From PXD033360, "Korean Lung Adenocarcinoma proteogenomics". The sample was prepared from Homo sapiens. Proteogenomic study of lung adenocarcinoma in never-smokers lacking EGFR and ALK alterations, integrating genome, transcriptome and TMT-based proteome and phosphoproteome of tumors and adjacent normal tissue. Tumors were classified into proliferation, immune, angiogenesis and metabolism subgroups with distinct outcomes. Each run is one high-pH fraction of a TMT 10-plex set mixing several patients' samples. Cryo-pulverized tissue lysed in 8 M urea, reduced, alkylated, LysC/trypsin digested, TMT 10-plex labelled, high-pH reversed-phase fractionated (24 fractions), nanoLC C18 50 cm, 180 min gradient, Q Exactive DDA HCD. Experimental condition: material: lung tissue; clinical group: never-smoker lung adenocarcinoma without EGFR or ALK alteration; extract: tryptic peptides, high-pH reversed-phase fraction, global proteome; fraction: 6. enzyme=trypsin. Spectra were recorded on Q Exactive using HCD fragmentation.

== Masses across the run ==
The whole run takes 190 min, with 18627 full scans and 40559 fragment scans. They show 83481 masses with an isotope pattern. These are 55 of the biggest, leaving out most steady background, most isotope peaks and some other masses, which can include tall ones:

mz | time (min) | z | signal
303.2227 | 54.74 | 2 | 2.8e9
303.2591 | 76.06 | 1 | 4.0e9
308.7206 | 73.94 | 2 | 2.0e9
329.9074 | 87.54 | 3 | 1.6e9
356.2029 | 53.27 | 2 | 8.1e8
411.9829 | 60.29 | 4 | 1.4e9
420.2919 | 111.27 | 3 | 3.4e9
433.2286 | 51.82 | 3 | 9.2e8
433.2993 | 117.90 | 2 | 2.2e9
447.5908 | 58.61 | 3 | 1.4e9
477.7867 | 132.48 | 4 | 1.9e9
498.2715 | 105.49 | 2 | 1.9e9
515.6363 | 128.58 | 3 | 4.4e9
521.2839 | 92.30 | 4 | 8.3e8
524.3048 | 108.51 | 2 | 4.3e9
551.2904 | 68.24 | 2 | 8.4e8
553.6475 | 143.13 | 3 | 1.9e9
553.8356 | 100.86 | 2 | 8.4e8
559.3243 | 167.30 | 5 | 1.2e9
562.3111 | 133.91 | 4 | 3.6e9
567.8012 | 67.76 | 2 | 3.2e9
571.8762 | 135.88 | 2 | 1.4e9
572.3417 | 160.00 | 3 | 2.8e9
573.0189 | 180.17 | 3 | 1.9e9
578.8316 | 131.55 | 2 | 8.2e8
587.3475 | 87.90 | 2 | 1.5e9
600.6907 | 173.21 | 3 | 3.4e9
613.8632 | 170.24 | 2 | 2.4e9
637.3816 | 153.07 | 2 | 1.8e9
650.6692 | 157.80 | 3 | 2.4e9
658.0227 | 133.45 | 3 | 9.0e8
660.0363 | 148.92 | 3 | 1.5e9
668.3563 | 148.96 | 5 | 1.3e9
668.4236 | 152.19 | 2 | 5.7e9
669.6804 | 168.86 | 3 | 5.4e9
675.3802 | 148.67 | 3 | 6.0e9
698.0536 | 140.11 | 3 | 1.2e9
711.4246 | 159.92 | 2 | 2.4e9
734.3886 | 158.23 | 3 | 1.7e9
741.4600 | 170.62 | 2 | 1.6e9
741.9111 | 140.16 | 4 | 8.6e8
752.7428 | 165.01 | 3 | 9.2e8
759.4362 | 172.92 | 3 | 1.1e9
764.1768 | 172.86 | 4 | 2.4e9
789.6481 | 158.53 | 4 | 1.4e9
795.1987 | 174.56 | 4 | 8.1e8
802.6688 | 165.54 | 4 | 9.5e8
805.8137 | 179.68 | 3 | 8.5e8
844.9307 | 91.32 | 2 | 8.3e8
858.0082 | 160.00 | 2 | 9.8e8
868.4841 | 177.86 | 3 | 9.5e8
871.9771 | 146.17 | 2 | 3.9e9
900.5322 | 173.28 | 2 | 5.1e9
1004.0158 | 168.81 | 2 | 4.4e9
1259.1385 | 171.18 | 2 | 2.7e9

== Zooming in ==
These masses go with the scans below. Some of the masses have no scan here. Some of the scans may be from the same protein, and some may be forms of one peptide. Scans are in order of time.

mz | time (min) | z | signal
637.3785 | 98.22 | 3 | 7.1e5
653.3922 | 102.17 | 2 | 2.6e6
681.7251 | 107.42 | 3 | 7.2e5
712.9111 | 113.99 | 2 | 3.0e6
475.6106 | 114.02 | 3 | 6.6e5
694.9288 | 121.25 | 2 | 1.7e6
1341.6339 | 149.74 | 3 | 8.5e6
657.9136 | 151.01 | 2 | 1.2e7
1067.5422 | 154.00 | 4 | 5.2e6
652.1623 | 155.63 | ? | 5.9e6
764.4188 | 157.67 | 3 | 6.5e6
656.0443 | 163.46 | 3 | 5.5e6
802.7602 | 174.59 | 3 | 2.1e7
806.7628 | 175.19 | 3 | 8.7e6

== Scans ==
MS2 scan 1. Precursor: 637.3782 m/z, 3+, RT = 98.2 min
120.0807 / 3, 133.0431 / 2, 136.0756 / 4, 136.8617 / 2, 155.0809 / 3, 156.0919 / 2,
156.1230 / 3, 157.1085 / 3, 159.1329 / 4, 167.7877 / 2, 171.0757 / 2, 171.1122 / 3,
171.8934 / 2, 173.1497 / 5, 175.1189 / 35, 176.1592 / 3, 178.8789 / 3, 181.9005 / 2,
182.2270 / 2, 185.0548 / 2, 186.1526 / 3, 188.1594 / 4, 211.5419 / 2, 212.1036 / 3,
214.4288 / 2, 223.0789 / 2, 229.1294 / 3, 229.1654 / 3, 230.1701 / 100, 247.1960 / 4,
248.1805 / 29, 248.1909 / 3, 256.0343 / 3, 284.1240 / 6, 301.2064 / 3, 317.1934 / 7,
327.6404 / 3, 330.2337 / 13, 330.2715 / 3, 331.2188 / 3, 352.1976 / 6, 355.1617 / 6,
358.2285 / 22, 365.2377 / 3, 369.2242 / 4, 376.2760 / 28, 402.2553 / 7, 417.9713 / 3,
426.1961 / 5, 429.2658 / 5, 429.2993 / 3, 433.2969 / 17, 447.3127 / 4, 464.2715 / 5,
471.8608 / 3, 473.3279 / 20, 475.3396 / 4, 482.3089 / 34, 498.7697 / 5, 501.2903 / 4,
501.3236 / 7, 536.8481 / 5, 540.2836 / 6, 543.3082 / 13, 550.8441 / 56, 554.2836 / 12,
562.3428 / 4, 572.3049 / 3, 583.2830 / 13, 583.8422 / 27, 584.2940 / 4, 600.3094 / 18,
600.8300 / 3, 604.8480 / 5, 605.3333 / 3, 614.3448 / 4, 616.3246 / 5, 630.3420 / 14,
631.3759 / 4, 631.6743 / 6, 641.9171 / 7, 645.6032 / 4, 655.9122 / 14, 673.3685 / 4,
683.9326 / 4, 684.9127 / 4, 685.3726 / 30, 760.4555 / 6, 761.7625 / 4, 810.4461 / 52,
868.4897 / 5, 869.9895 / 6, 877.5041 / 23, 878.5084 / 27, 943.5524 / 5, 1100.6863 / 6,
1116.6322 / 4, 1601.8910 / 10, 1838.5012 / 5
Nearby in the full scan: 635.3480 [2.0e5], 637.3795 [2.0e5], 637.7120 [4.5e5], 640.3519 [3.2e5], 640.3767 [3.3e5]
ID: (tmt)-QANSLK(tmt)PLPGEAAR
Estimated probability: 0.99
Fragment assignments: y1+ = 175.1189; y3+ = 317.1934; y6+ = 600.3094; y8+ = 810.4461; b1+ = 358.2285; b2+ = 429.2658; b3+ = 543.3082; b4+ = 630.3420; b6+ = 1100.6863; b6++ = 550.8441; b8++ = 655.9122; y1-H2O+ = 157.1085; y2-NH3+ = 229.1294; y6-NH3+ = 583.2830; a1+ = 330.2337; p-H2O+++ = 631.3759; internal-PGE = 284.1240; internal-PGEA = 355.1617; internal-PGEAA = 426.1961; whole tag = 230.1701

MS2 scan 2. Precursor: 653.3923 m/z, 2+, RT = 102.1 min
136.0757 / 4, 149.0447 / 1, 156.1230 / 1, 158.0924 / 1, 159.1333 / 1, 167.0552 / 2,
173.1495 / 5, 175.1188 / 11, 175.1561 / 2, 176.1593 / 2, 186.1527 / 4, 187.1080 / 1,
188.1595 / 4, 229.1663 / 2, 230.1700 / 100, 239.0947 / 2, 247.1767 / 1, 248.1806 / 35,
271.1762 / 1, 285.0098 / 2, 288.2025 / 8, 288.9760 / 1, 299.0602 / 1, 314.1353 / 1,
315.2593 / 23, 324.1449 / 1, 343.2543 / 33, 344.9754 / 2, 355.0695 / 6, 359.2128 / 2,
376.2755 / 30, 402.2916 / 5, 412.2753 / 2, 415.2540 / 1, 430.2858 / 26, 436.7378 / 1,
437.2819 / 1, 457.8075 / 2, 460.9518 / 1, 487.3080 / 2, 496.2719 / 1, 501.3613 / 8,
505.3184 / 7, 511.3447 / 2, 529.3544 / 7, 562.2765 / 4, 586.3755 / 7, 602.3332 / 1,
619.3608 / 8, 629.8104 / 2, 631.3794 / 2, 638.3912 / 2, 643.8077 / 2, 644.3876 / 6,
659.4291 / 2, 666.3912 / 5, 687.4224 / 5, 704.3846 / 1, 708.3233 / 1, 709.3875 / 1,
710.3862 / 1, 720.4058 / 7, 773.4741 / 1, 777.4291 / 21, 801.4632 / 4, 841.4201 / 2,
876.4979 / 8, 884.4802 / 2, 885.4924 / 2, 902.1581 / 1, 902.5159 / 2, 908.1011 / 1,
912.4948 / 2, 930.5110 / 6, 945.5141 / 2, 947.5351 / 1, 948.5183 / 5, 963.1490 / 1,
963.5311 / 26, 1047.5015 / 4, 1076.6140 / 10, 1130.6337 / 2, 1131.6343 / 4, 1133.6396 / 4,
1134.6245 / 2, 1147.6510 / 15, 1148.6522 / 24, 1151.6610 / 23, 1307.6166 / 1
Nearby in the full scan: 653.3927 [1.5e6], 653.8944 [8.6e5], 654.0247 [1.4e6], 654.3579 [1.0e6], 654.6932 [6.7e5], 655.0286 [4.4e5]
ID: (tmt)-LSVGTNEK(tmt)
Estimated probability: 0.99
Fragment assignments: y1+ = 376.2755; y2+ = 505.3184; y3+ = 619.3608; y4+ = 720.4058; y5+ = 777.4291; y6+ = 876.4979; y7+ = 963.5311; b1+ = 343.2543; b2+ = 430.2858; b3+ = 529.3544; b4+ = 586.3755; b5+ = 687.4224; b6+ = 801.4632; b7+ = 930.5110; y2-H2O+ = 487.3080; y3-NH3+ = 602.3332; y7-H2O+ = 945.5141; b2-H2O+ = 412.2753; b3-H2O+ = 511.3447; b7-H2O+ = 912.4948; a1+ = 315.2593; a2+ = 402.2916; a3+ = 501.3613; a5+ = 659.4291; a6+ = 773.4741; a7+ = 902.5159; p-H2O++ = 644.3876; internal-SV = 187.1080; whole tag = 230.1700

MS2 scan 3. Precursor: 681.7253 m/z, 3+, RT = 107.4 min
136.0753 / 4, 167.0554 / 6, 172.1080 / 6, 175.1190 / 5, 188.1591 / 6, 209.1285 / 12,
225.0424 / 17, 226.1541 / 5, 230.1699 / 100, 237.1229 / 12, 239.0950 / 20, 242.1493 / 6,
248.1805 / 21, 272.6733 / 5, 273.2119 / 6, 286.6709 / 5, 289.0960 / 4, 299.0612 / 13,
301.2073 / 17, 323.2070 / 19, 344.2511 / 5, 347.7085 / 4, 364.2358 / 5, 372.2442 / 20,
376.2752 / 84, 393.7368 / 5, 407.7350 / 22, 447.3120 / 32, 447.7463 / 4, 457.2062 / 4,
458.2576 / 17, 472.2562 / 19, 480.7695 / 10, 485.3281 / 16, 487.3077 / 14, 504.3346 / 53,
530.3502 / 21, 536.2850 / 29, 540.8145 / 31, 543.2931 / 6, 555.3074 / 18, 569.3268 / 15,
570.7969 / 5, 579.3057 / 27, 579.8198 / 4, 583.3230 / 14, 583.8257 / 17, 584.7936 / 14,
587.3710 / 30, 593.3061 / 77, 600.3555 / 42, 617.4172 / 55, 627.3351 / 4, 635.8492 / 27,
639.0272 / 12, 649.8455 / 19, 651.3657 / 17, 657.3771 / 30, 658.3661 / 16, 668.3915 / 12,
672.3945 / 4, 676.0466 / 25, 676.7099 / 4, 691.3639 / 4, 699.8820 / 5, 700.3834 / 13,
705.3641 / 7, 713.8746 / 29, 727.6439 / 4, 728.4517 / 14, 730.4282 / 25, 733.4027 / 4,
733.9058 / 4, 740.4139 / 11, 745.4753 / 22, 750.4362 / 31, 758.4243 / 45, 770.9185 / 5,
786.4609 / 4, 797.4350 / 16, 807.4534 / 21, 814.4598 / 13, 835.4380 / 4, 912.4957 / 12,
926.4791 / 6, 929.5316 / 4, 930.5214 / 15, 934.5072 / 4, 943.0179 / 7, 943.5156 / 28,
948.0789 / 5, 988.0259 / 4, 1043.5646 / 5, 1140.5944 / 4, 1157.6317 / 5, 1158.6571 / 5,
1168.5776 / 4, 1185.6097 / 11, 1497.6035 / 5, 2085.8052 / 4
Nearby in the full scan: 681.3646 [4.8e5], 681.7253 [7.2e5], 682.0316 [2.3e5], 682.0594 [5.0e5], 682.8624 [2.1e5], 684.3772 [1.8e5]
ID: (tmt)-GRELEEQNLQLQK(tmt)
Estimated probability: 0.99
Fragment assignments: y1+ = 376.2752; y2+ = 504.3346; y3+ = 617.4172; y4+ = 745.4753; b3++ = 286.6709; b5+ = 814.4598; b5++ = 407.7350; b6++ = 472.2562; b7++ = 536.2850; b8+ = 1185.6097; b8++ = 593.3061; b9++ = 649.8455; b10++ = 713.8746; y2-NH3+ = 487.3077; y4-NH3+ = 728.4517; b3-NH3+ = 555.3074; b4-NH3+ = 668.3915; b5-NH3+ = 797.4350; b6-NH3+ = 926.4791; b8-NH3+ = 1168.5776; b8-NH3++ = 584.7936; b10-NH3++ = 705.3641; a5+ = 786.4609; p-NH3+++ = 676.0466; whole tag = 230.1699

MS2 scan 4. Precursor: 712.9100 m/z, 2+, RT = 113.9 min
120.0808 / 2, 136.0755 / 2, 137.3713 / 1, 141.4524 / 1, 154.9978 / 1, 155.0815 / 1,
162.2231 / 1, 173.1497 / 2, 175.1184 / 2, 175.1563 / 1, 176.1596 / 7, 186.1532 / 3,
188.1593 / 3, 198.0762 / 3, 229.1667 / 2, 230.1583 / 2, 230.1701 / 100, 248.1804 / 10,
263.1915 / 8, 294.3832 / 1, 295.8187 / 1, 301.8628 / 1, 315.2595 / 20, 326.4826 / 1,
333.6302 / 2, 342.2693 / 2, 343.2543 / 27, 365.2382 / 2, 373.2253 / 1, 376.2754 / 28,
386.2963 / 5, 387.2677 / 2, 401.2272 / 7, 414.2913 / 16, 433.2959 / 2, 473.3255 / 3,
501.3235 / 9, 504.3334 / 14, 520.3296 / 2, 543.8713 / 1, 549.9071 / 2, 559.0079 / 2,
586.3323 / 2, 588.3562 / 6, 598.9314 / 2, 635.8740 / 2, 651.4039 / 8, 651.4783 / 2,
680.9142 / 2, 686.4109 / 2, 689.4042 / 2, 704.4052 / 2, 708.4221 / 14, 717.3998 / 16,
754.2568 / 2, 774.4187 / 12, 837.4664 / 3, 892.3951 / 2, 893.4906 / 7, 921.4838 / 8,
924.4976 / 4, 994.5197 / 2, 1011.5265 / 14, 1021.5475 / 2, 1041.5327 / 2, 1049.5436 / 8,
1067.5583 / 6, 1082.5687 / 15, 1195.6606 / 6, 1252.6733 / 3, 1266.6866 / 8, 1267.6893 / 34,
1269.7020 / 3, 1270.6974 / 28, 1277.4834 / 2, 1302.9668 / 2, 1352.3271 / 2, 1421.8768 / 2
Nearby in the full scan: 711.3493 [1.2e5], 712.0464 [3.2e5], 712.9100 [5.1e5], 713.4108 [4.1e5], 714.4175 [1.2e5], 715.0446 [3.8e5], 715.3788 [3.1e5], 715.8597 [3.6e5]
ID: (tmt)-LASSEGFQK(tmt)
Estimated probability: 0.99
Fragment assignments: y1+ = 376.2754; y2+ = 504.3334; y3+ = 651.4039; y4+ = 708.4221; y5+ = 837.4664; y6+ = 924.4976; y7+ = 1011.5265; y8+ = 1082.5687; b1+ = 343.2543; b2+ = 414.2913; b3+ = 501.3235; b4+ = 588.3562; b5+ = 717.3998; b6+ = 774.4187; b7+ = 921.4838; b8+ = 1049.5436; a1+ = 315.2595; a2+ = 386.2963; a3+ = 473.3255; a5+ = 689.4042; a7+ = 893.4906; a8+ = 1021.5475; imm(F) = 120.0808; whole tag = 230.1701

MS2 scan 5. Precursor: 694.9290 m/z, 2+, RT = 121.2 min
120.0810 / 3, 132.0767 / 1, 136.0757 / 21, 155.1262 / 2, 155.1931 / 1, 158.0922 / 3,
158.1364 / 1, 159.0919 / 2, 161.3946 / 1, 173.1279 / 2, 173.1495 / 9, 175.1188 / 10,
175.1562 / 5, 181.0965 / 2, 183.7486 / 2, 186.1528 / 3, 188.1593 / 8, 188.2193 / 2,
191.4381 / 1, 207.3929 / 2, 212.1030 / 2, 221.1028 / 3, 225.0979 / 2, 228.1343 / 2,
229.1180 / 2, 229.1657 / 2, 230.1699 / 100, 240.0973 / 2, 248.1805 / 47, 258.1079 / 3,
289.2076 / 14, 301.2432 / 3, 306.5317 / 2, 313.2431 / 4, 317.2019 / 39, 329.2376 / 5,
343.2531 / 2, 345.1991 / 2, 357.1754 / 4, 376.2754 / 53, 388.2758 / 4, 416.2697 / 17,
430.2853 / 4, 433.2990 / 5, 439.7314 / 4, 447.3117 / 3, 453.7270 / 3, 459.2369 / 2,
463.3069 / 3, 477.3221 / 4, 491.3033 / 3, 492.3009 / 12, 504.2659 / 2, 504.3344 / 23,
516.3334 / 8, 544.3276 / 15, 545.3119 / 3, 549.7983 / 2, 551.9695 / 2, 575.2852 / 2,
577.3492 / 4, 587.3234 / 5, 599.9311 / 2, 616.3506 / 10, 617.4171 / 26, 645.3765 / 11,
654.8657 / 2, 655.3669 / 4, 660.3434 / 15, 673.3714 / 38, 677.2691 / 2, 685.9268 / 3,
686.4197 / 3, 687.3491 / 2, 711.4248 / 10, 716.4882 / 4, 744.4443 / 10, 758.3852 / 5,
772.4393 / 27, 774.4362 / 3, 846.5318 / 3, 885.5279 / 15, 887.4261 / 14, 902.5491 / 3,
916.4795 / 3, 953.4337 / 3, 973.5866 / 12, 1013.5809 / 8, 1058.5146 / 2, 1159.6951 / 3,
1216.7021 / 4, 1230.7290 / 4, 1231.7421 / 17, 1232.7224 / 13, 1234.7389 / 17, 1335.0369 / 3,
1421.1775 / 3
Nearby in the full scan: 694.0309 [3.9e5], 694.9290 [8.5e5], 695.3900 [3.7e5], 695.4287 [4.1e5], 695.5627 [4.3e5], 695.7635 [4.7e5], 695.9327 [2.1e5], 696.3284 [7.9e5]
ID: (tmt)-SVQEVLQK(tmt)
Estimated probability: 0.99
Fragment assignments: y1+ = 376.2754; y2+ = 504.3344; y3+ = 617.4171; y4+ = 716.4882; y6+ = 973.5866; b1+ = 317.2019; b2+ = 416.2697; b3+ = 544.3276; b4+ = 673.3714; b5+ = 772.4393; b6+ = 885.5279; b7+ = 1013.5809; b4-H2O+ = 655.3669; a1+ = 289.2076; a2+ = 388.2758; a3+ = 516.3334; a4+ = 645.3765; a5+ = 744.4443; p-H2O++ = 685.9268; p-NH3++ = 686.4197; internal-VQE = 357.1754; whole tag = 230.1699

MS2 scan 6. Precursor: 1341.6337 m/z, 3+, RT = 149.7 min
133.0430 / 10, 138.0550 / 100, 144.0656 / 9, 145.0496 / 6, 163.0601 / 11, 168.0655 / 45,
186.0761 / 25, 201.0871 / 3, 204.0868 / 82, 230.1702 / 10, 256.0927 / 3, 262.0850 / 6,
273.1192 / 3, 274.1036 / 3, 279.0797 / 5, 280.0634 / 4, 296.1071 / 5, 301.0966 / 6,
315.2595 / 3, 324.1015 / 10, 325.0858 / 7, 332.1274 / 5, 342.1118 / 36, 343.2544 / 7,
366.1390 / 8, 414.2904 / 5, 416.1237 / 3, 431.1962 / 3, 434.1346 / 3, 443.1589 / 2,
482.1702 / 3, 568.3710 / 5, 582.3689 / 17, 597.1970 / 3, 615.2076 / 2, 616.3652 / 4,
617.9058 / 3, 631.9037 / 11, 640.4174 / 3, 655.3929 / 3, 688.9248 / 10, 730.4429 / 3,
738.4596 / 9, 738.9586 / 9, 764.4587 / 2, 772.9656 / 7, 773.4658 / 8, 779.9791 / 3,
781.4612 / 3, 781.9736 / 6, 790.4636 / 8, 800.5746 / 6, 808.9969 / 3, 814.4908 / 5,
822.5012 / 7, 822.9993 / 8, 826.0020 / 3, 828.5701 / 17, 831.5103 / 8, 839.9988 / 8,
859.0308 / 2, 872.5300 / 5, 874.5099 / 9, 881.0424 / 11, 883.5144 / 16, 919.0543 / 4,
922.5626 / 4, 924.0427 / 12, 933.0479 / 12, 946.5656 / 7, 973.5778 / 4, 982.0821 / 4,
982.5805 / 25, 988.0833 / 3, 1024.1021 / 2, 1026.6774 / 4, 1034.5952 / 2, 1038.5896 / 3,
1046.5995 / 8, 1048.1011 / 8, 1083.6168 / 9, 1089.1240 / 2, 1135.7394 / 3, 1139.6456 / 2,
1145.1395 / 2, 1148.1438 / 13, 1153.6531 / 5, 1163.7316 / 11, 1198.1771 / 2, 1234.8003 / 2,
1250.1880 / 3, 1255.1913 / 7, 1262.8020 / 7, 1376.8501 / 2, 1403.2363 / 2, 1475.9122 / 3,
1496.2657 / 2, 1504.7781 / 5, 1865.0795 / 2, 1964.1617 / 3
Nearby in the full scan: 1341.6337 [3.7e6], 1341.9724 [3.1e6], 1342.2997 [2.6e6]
ID: (tmt)-LAGK(tmt)PTHVN(HexNAc2Hex5)VSVVMAEVDGTC(cam)Y picked at isotope +1
Estimated probability: 0.90
Fragment assignments: y2+ = 342.1118; y3+ = 443.1589; y5+ = 615.2076; b1+ = 343.2544; b2+ = 414.2904; b4+ = 828.5701; b6+ = 1026.6774; b7+ = 1163.7316; b7++ = 582.3689; b8+ = 1262.8020; b8++ = 631.9037; b9+ = 1376.8501; b9++ = 688.9248; b10+ = 1475.9122; b10++ = 738.4596; b11++ = 781.9736; b12++ = 831.5103; b13++ = 881.0424; b14++ = 946.5656; b15++ = 982.0821; b16++ = 1046.5995; b18++ = 1153.6531; y2-H2O+ = 324.1015; y4-H2O+ = 482.1702; y5-H2O+ = 597.1970; b11-H2O++ = 772.9656; b11-NH3++ = 773.4658; b12-H2O++ = 822.5012; b12-NH3++ = 822.9993; b13-NH3++ = 872.5300; b15-NH3++ = 973.5778; b18-NH3++ = 1145.1395; a1+ = 315.2595; a4+ = 800.5746; a7+ = 1135.7394; a8+ = 1234.8003; oxonium HexNAc fragment = 138.0550; oxonium HexNAc fragment = 144.0656; oxonium HexNAc-2H2O = 168.0655; oxonium HexNAc-H2O = 186.0761; oxonium HexNAc = 204.0868; oxonium HexHexNAc = 366.1390; Y0++ = 1403.2363; Y1++ = 1504.7781; internal-AE = 201.0871; internal-DGT-H2O = 256.0927; internal-TC(cam) = 262.0850; internal-DGT = 274.1036; internal-MAE = 332.1274; internal-VMAE = 431.1962; internal-DGTC(cam) = 434.1346; imm(C(cam)) = 133.0430; whole tag = 230.1702; b10++ M+1 = 738.9586; b15++ M+1 = 982.5805

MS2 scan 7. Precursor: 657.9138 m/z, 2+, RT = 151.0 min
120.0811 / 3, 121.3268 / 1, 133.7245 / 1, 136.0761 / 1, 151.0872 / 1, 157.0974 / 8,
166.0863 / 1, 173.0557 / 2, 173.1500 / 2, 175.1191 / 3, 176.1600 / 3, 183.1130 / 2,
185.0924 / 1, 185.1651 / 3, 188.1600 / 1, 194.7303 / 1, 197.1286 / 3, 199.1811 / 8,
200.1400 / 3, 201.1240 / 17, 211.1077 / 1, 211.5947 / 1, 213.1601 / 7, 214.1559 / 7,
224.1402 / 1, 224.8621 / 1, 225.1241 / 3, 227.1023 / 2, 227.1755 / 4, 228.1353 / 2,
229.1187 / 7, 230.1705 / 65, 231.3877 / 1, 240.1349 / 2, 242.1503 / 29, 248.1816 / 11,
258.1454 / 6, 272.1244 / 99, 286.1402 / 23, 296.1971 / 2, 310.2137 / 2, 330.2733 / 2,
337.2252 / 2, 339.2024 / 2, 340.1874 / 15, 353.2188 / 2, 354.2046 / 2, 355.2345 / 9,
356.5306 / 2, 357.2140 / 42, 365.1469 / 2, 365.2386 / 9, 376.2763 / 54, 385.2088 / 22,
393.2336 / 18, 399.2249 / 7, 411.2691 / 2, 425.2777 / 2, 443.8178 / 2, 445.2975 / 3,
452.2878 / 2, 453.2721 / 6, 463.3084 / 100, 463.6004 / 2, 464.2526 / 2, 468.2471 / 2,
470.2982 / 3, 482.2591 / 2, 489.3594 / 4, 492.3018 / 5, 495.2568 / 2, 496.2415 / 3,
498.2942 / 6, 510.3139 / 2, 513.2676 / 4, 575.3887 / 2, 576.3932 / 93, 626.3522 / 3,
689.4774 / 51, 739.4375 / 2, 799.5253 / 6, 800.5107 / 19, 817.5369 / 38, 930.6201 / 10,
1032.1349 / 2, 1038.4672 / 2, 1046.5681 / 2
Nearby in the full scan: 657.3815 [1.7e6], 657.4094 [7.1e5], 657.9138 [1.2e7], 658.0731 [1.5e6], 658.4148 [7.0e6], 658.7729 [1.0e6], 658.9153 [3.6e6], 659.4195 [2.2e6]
ID: VGDIIQIISK(tmt)
Estimated probability: 0.99
Fragment assignments: y1+ = 376.2763; y2+ = 463.3084; y3+ = 576.3932; y4+ = 689.4774; y5+ = 817.5369; y6+ = 930.6201; b2+ = 157.0974; b3+ = 272.1244; b4+ = 385.2088; b5+ = 498.2942; b6+ = 626.3522; b7+ = 739.4375; y2-H2O+ = 445.2975; y5-H2O+ = 799.5253; y5-NH3+ = 800.5107; a4+ = 357.2140; a5+ = 470.2982; internal-GD = 173.0557; internal-IS-H2O = 183.1130; internal-II-CO = 199.1811; internal-IS = 201.1240; internal-IQ-CO = 214.1559; internal-II = 227.1755; internal-DI = 229.1187; internal-IQ = 242.1503; internal-GDI = 286.1402; internal-IIQ = 355.2345; internal-GDII = 399.2249; whole tag = 230.1705

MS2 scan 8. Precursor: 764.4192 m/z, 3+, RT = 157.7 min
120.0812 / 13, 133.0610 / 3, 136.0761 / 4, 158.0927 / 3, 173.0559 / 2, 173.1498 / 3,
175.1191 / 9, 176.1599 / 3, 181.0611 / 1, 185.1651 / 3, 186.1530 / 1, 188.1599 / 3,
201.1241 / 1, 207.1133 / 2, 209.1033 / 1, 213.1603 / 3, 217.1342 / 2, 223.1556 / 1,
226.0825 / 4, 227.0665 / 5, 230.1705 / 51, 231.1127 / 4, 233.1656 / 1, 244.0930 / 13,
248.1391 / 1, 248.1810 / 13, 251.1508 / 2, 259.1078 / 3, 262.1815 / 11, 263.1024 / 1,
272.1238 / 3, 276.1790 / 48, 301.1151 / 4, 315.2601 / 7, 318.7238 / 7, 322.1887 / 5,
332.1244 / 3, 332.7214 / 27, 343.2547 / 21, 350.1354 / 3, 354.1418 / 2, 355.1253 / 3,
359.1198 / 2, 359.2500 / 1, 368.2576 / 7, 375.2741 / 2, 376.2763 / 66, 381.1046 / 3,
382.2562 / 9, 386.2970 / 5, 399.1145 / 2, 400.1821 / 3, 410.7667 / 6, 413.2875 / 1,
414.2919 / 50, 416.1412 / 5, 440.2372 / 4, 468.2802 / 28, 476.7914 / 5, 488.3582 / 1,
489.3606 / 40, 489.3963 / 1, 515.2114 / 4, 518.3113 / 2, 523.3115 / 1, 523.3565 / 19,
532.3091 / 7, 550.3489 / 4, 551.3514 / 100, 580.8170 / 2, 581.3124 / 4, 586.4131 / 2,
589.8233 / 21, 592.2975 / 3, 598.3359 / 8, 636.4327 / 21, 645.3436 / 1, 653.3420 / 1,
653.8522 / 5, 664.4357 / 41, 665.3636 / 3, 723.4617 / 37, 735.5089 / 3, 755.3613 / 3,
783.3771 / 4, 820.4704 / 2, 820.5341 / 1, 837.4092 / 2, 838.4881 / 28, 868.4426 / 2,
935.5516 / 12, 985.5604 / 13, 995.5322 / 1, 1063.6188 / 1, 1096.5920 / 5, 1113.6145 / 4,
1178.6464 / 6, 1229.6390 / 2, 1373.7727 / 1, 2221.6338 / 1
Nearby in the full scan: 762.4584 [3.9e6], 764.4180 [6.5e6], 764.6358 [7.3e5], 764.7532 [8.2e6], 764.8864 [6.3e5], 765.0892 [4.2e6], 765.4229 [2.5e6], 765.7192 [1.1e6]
ID: (tmt)-LAHLVGDQDQFDSFLK(tmt)
Estimated probability: 0.99
Fragment assignments: y1+ = 376.2763; y2+ = 489.3606; y3+ = 636.4327; y4+ = 723.4617; y5+ = 838.4881; y6+ = 985.5604; y7+ = 1113.6145; b1+ = 343.2547; b2+ = 414.2919; b3+ = 551.3514; b3++ = 276.1790; b4+ = 664.4357; b4++ = 332.7214; b5++ = 382.2562; b6++ = 410.7667; b7+ = 935.5516; b7++ = 468.2802; b8+ = 1063.6188; b8++ = 532.3091; b9+ = 1178.6464; b9++ = 589.8233; b10++ = 653.8522; y1-NH3+ = 359.2500; y5-H2O+ = 820.4704; y7-NH3+ = 1096.5920; b9-H2O++ = 580.8170; b9-NH3++ = 581.3124; b10-NH3++ = 645.3436; a1+ = 315.2601; a2+ = 386.2970; a3+ = 523.3565; internal-GD = 173.0559; internal-LV-CO = 185.1651; internal-AH = 209.1033; internal-LV = 213.1603; internal-HL-CO = 223.1556; internal-DQ = 244.0930; internal-HL = 251.1508; internal-FD = 263.1024; internal-VGD = 272.1238; internal-GDQ = 301.1151; internal-AHL = 322.1887; internal-FDS-H2O = 332.1244; internal-FDS = 350.1354; internal-DQD = 359.1198; internal-VGDQ = 400.1821; internal-GDQD = 416.1412; imm(F) = 120.0812; whole tag = 230.1705

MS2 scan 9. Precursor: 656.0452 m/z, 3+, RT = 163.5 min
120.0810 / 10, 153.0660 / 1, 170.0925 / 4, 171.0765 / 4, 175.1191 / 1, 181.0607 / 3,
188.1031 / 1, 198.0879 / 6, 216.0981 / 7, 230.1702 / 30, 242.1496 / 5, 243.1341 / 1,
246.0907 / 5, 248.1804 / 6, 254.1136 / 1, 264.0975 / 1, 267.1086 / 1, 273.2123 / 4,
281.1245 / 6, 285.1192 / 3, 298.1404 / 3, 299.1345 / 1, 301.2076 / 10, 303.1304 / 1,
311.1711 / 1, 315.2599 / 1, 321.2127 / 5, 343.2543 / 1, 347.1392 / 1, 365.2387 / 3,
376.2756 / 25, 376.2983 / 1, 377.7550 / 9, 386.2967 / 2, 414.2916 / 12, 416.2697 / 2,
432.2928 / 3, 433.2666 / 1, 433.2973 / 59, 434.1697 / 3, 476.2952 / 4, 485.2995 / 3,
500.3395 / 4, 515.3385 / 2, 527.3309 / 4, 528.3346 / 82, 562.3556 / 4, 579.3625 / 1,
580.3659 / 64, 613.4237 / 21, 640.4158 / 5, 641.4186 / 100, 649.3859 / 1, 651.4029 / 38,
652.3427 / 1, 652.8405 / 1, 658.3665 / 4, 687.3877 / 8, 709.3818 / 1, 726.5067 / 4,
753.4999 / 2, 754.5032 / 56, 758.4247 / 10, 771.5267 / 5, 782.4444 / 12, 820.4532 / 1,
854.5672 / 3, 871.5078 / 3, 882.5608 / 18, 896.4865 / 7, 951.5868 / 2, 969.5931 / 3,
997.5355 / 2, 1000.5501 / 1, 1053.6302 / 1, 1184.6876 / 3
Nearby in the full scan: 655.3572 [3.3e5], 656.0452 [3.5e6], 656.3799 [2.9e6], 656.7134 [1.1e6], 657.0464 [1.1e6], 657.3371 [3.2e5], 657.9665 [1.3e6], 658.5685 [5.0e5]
ID: (tmt)-ALNILQSTNMAFGK(tmt)
Estimated probability: 0.99
Fragment assignments: y1+ = 376.2756; y2+ = 433.2973; y3+ = 580.3659; y4+ = 651.4029; y5+ = 782.4444; y6+ = 896.4865; y7+ = 997.5355; b1+ = 301.2076; b2+ = 414.2916; b3+ = 528.3346; b4+ = 641.4186; b5+ = 754.5032; b6+ = 882.5608; b7+ = 969.5931; b9+ = 1184.6876; y2-NH3+ = 416.2697; y3-H2O+ = 562.3556; b7-H2O+ = 951.5868; a1+ = 273.2123; a2+ = 386.2967; a3+ = 500.3395; a4+ = 613.4237; a5+ = 726.5067; a6+ = 854.5672; internal-QS-CO = 188.1031; internal-QS-H2O = 198.0879; internal-QS = 216.0981; internal-LQ = 242.1496; internal-NM = 246.0907; internal-STN-H2O = 285.1192; internal-STN = 303.1304; internal-TNM = 347.1392; internal-STNM = 434.1697; imm(F) = 120.0810; whole tag = 230.1702

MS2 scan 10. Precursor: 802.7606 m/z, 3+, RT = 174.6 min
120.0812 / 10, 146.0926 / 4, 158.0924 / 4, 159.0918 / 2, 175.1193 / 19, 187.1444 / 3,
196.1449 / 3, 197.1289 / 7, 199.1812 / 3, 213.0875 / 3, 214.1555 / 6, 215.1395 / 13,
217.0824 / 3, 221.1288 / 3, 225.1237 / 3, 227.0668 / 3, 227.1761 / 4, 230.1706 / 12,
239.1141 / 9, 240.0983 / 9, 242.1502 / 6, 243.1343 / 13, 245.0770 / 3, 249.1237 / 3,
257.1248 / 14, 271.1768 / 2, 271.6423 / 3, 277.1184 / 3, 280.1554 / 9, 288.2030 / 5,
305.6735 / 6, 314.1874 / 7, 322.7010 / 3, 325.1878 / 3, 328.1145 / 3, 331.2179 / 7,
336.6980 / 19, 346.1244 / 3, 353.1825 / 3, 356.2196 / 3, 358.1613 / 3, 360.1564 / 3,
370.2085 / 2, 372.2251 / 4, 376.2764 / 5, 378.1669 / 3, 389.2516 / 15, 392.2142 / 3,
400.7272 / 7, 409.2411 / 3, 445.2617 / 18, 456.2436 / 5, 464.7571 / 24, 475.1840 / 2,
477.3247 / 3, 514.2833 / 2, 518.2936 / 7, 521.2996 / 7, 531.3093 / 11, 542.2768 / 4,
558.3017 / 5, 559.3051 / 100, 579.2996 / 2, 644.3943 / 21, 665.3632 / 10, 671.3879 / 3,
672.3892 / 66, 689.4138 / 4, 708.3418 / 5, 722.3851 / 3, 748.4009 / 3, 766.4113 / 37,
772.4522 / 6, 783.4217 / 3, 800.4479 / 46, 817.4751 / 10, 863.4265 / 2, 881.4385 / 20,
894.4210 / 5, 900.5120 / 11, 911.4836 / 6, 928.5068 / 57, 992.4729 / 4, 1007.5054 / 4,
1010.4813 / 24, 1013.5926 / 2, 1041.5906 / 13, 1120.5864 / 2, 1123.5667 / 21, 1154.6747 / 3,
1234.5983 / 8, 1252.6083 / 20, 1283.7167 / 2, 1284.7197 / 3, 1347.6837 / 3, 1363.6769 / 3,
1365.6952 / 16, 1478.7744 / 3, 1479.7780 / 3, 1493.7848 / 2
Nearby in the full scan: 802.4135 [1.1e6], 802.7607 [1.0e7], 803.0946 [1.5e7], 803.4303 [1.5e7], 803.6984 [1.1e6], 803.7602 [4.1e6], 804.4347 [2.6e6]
ID: (tmt)-TNNIQQIIEIEDTFETLR
Estimated probability: 0.99
Fragment assignments: y1+ = 175.1193; y2+ = 288.2030; y3+ = 389.2516; y4+ = 518.2936; y5+ = 665.3632; y6+ = 766.4113; y7+ = 881.4385; y8+ = 1010.4813; y9+ = 1123.5667; y10+ = 1252.6083; y11+ = 1365.6952; y12+ = 1478.7744; b1+ = 331.2179; b2+ = 445.2617; b3+ = 559.3051; b4+ = 672.3892; b5+ = 800.4479; b6+ = 928.5068; b7+ = 1041.5906; b8+ = 1154.6747; b9+ = 1283.7167; y1-NH3+ = 158.0924; y2-NH3+ = 271.1768; y3-NH3+ = 372.2251; y6-H2O+ = 748.4009; y7-H2O+ = 863.4265; y8-H2O+ = 992.4729; y10-H2O+ = 1234.5983; y11-H2O+ = 1347.6837; b3-NH3+ = 542.2768; b5-NH3+ = 783.4217; b6-NH3+ = 911.4836; a3+ = 531.3093; a4+ = 644.3943; a5+ = 772.4522; a6+ = 900.5120; a7+ = 1013.5926; internal-TL-CO = 187.1444; internal-TL-H2O = 197.1289; internal-II-CO = 199.1812; internal-IQ-CO = 214.1555; internal-TL = 215.1395; internal-DT = 217.0824; internal-TF-CO = 221.1288; internal-IE-H2O = 225.1237; internal-ED-H2O = 227.0668; internal-II = 227.1761; internal-IQ = 242.1502; internal-IE = 243.1343; internal-ED = 245.0770; internal-TF = 249.1237; internal-QQ = 257.1248; internal-FE = 277.1184; internal-EDT-H2O = 328.1145; internal-EDT = 346.1244; internal-IIE = 356.2196; internal-IED = 358.1613; internal-TFE-H2O = 360.1564; internal-IQQ = 370.2085; internal-TFE = 378.1669; imm(F) = 120.0812; whole tag = 230.1706; b9+ M+1 = 1284.7197; y12+ M+1 = 1479.7780

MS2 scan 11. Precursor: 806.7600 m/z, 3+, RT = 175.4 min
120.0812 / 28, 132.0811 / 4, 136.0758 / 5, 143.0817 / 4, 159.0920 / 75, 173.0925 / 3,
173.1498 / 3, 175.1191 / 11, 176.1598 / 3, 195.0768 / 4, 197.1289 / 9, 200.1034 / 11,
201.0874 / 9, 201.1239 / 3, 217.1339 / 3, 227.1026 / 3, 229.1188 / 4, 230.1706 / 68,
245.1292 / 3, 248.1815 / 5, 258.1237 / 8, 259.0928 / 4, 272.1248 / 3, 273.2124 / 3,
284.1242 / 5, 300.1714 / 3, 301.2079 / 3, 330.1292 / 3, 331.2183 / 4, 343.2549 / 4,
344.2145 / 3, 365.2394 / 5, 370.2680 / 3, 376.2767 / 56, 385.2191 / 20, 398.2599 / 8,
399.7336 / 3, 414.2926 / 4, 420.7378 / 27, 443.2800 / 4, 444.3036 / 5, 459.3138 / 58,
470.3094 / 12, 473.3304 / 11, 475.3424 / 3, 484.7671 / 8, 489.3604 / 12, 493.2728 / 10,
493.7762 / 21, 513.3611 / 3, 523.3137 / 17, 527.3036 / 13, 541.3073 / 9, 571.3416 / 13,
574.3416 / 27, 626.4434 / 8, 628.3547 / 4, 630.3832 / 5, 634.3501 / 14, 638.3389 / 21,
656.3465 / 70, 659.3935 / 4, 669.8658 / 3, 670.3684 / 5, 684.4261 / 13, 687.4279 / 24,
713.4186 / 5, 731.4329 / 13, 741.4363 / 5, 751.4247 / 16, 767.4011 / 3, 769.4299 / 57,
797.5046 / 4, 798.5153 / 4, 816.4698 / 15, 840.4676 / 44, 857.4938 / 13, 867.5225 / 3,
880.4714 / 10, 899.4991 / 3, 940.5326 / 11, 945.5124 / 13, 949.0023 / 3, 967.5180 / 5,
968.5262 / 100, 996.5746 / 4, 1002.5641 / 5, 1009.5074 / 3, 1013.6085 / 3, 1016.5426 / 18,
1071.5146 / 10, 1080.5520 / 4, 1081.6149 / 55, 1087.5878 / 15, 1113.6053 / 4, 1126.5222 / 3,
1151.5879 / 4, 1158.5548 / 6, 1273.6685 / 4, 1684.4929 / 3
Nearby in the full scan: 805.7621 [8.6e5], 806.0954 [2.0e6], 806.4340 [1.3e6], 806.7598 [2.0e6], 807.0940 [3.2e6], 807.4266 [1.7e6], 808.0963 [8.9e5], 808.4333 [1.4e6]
ID: (tmt)-PAEELAQLWAAEELDM(ox)K(tmt)
Estimated probability: 0.99
Fragment assignments: y1+ = 376.2767; y2+ = 523.3137; y3+ = 638.3389; y4+ = 751.4247; y5+ = 880.4714; y6+ = 1009.5074; y7+ = 1080.5520; y8+ = 1151.5879; b2+ = 398.2599; b3+ = 527.3036; b4+ = 656.3465; b5+ = 769.4299; b6+ = 840.4676; b7+ = 968.5262; b8+ = 1081.6149; y2-CH4SO+ = 459.3138; y3-CH4SO+ = 574.3416; y4-CH4SO+ = 687.4279; y5-CH4SO+ = 816.4698; y6-CH4SO+ = 945.5124; y7-CH4SO+ = 1016.5426; y8-CH4SO+ = 1087.5878; y9-CH4SO+ = 1273.6685; a2+ = 370.2680; a4+ = 628.3547; a5+ = 741.4363; a7+ = 940.5326; internal-AA = 143.0817; internal-AE-CO = 173.0925; internal-AQ = 200.1034; internal-AE = 201.0874; internal-LD-CO = 201.1239; internal-LD = 229.1188; internal-WA = 258.1237; internal-EE = 259.0928; internal-AAE = 272.1248; internal-LW = 300.1714; internal-AEE = 330.1292; imm(W) = 159.0920; whole tag = 230.1706

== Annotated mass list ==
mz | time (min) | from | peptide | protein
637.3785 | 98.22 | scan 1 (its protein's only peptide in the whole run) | (tmt)-QANSLK(tmt)PLPGEAAR | KCTD18 (rests on one peptide)
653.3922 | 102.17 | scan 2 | (tmt)-LSVGTNEK(tmt) | RFC5
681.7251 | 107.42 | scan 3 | (tmt)-GRELEEQNLQLQK(tmt) | CGN
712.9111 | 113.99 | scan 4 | (tmt)-LASSEGFQK(tmt) | CGN
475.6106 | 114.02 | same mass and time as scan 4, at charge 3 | (tmt)-LASSEGFQK(tmt) | CGN
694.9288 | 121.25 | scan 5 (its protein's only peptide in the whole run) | (tmt)-SVQEVLQK(tmt) | ORC4 (rests on one peptide)
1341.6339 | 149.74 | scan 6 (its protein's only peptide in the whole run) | (tmt)-LAGK(tmt)PTHVN(HexNAc2Hex5)VSVVMAEVDGTC(cam)Y picked at isotope +1 | IGHA1 (rests on one peptide)
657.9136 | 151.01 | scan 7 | VGDIIQIISK(tmt) | CASK
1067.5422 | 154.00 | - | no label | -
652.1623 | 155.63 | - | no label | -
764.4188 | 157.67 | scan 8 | (tmt)-LAHLVGDQDQFDSFLK(tmt) | RNPEP
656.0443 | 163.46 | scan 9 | (tmt)-ALNILQSTNMAFGK(tmt) | RFC5
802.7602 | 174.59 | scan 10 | (tmt)-TNNIQQIIEIEDTFETLR | TGFBI
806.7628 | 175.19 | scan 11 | (tmt)-PAEELAQLWAAEELDM(ox)K(tmt) | RNPEP

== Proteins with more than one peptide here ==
- Scans 2 and 9: 2 peptides of Replication factor C subunit 5 (RFC5, P40937). These scans cover residues 216-229 and 312-319 of its 340 residues.
- Scans 3 and 4: 2 peptides of Cingulin (CGN, Q9P2M7). These scans cover residues 676-688 and 1034-1042 of its 1203 residues.
- Scans 8 and 11: 2 peptides of Aminopeptidase B (RNPEP, Q9H4A4). These scans cover residues 424-439 and 504-520 of its 650 residues.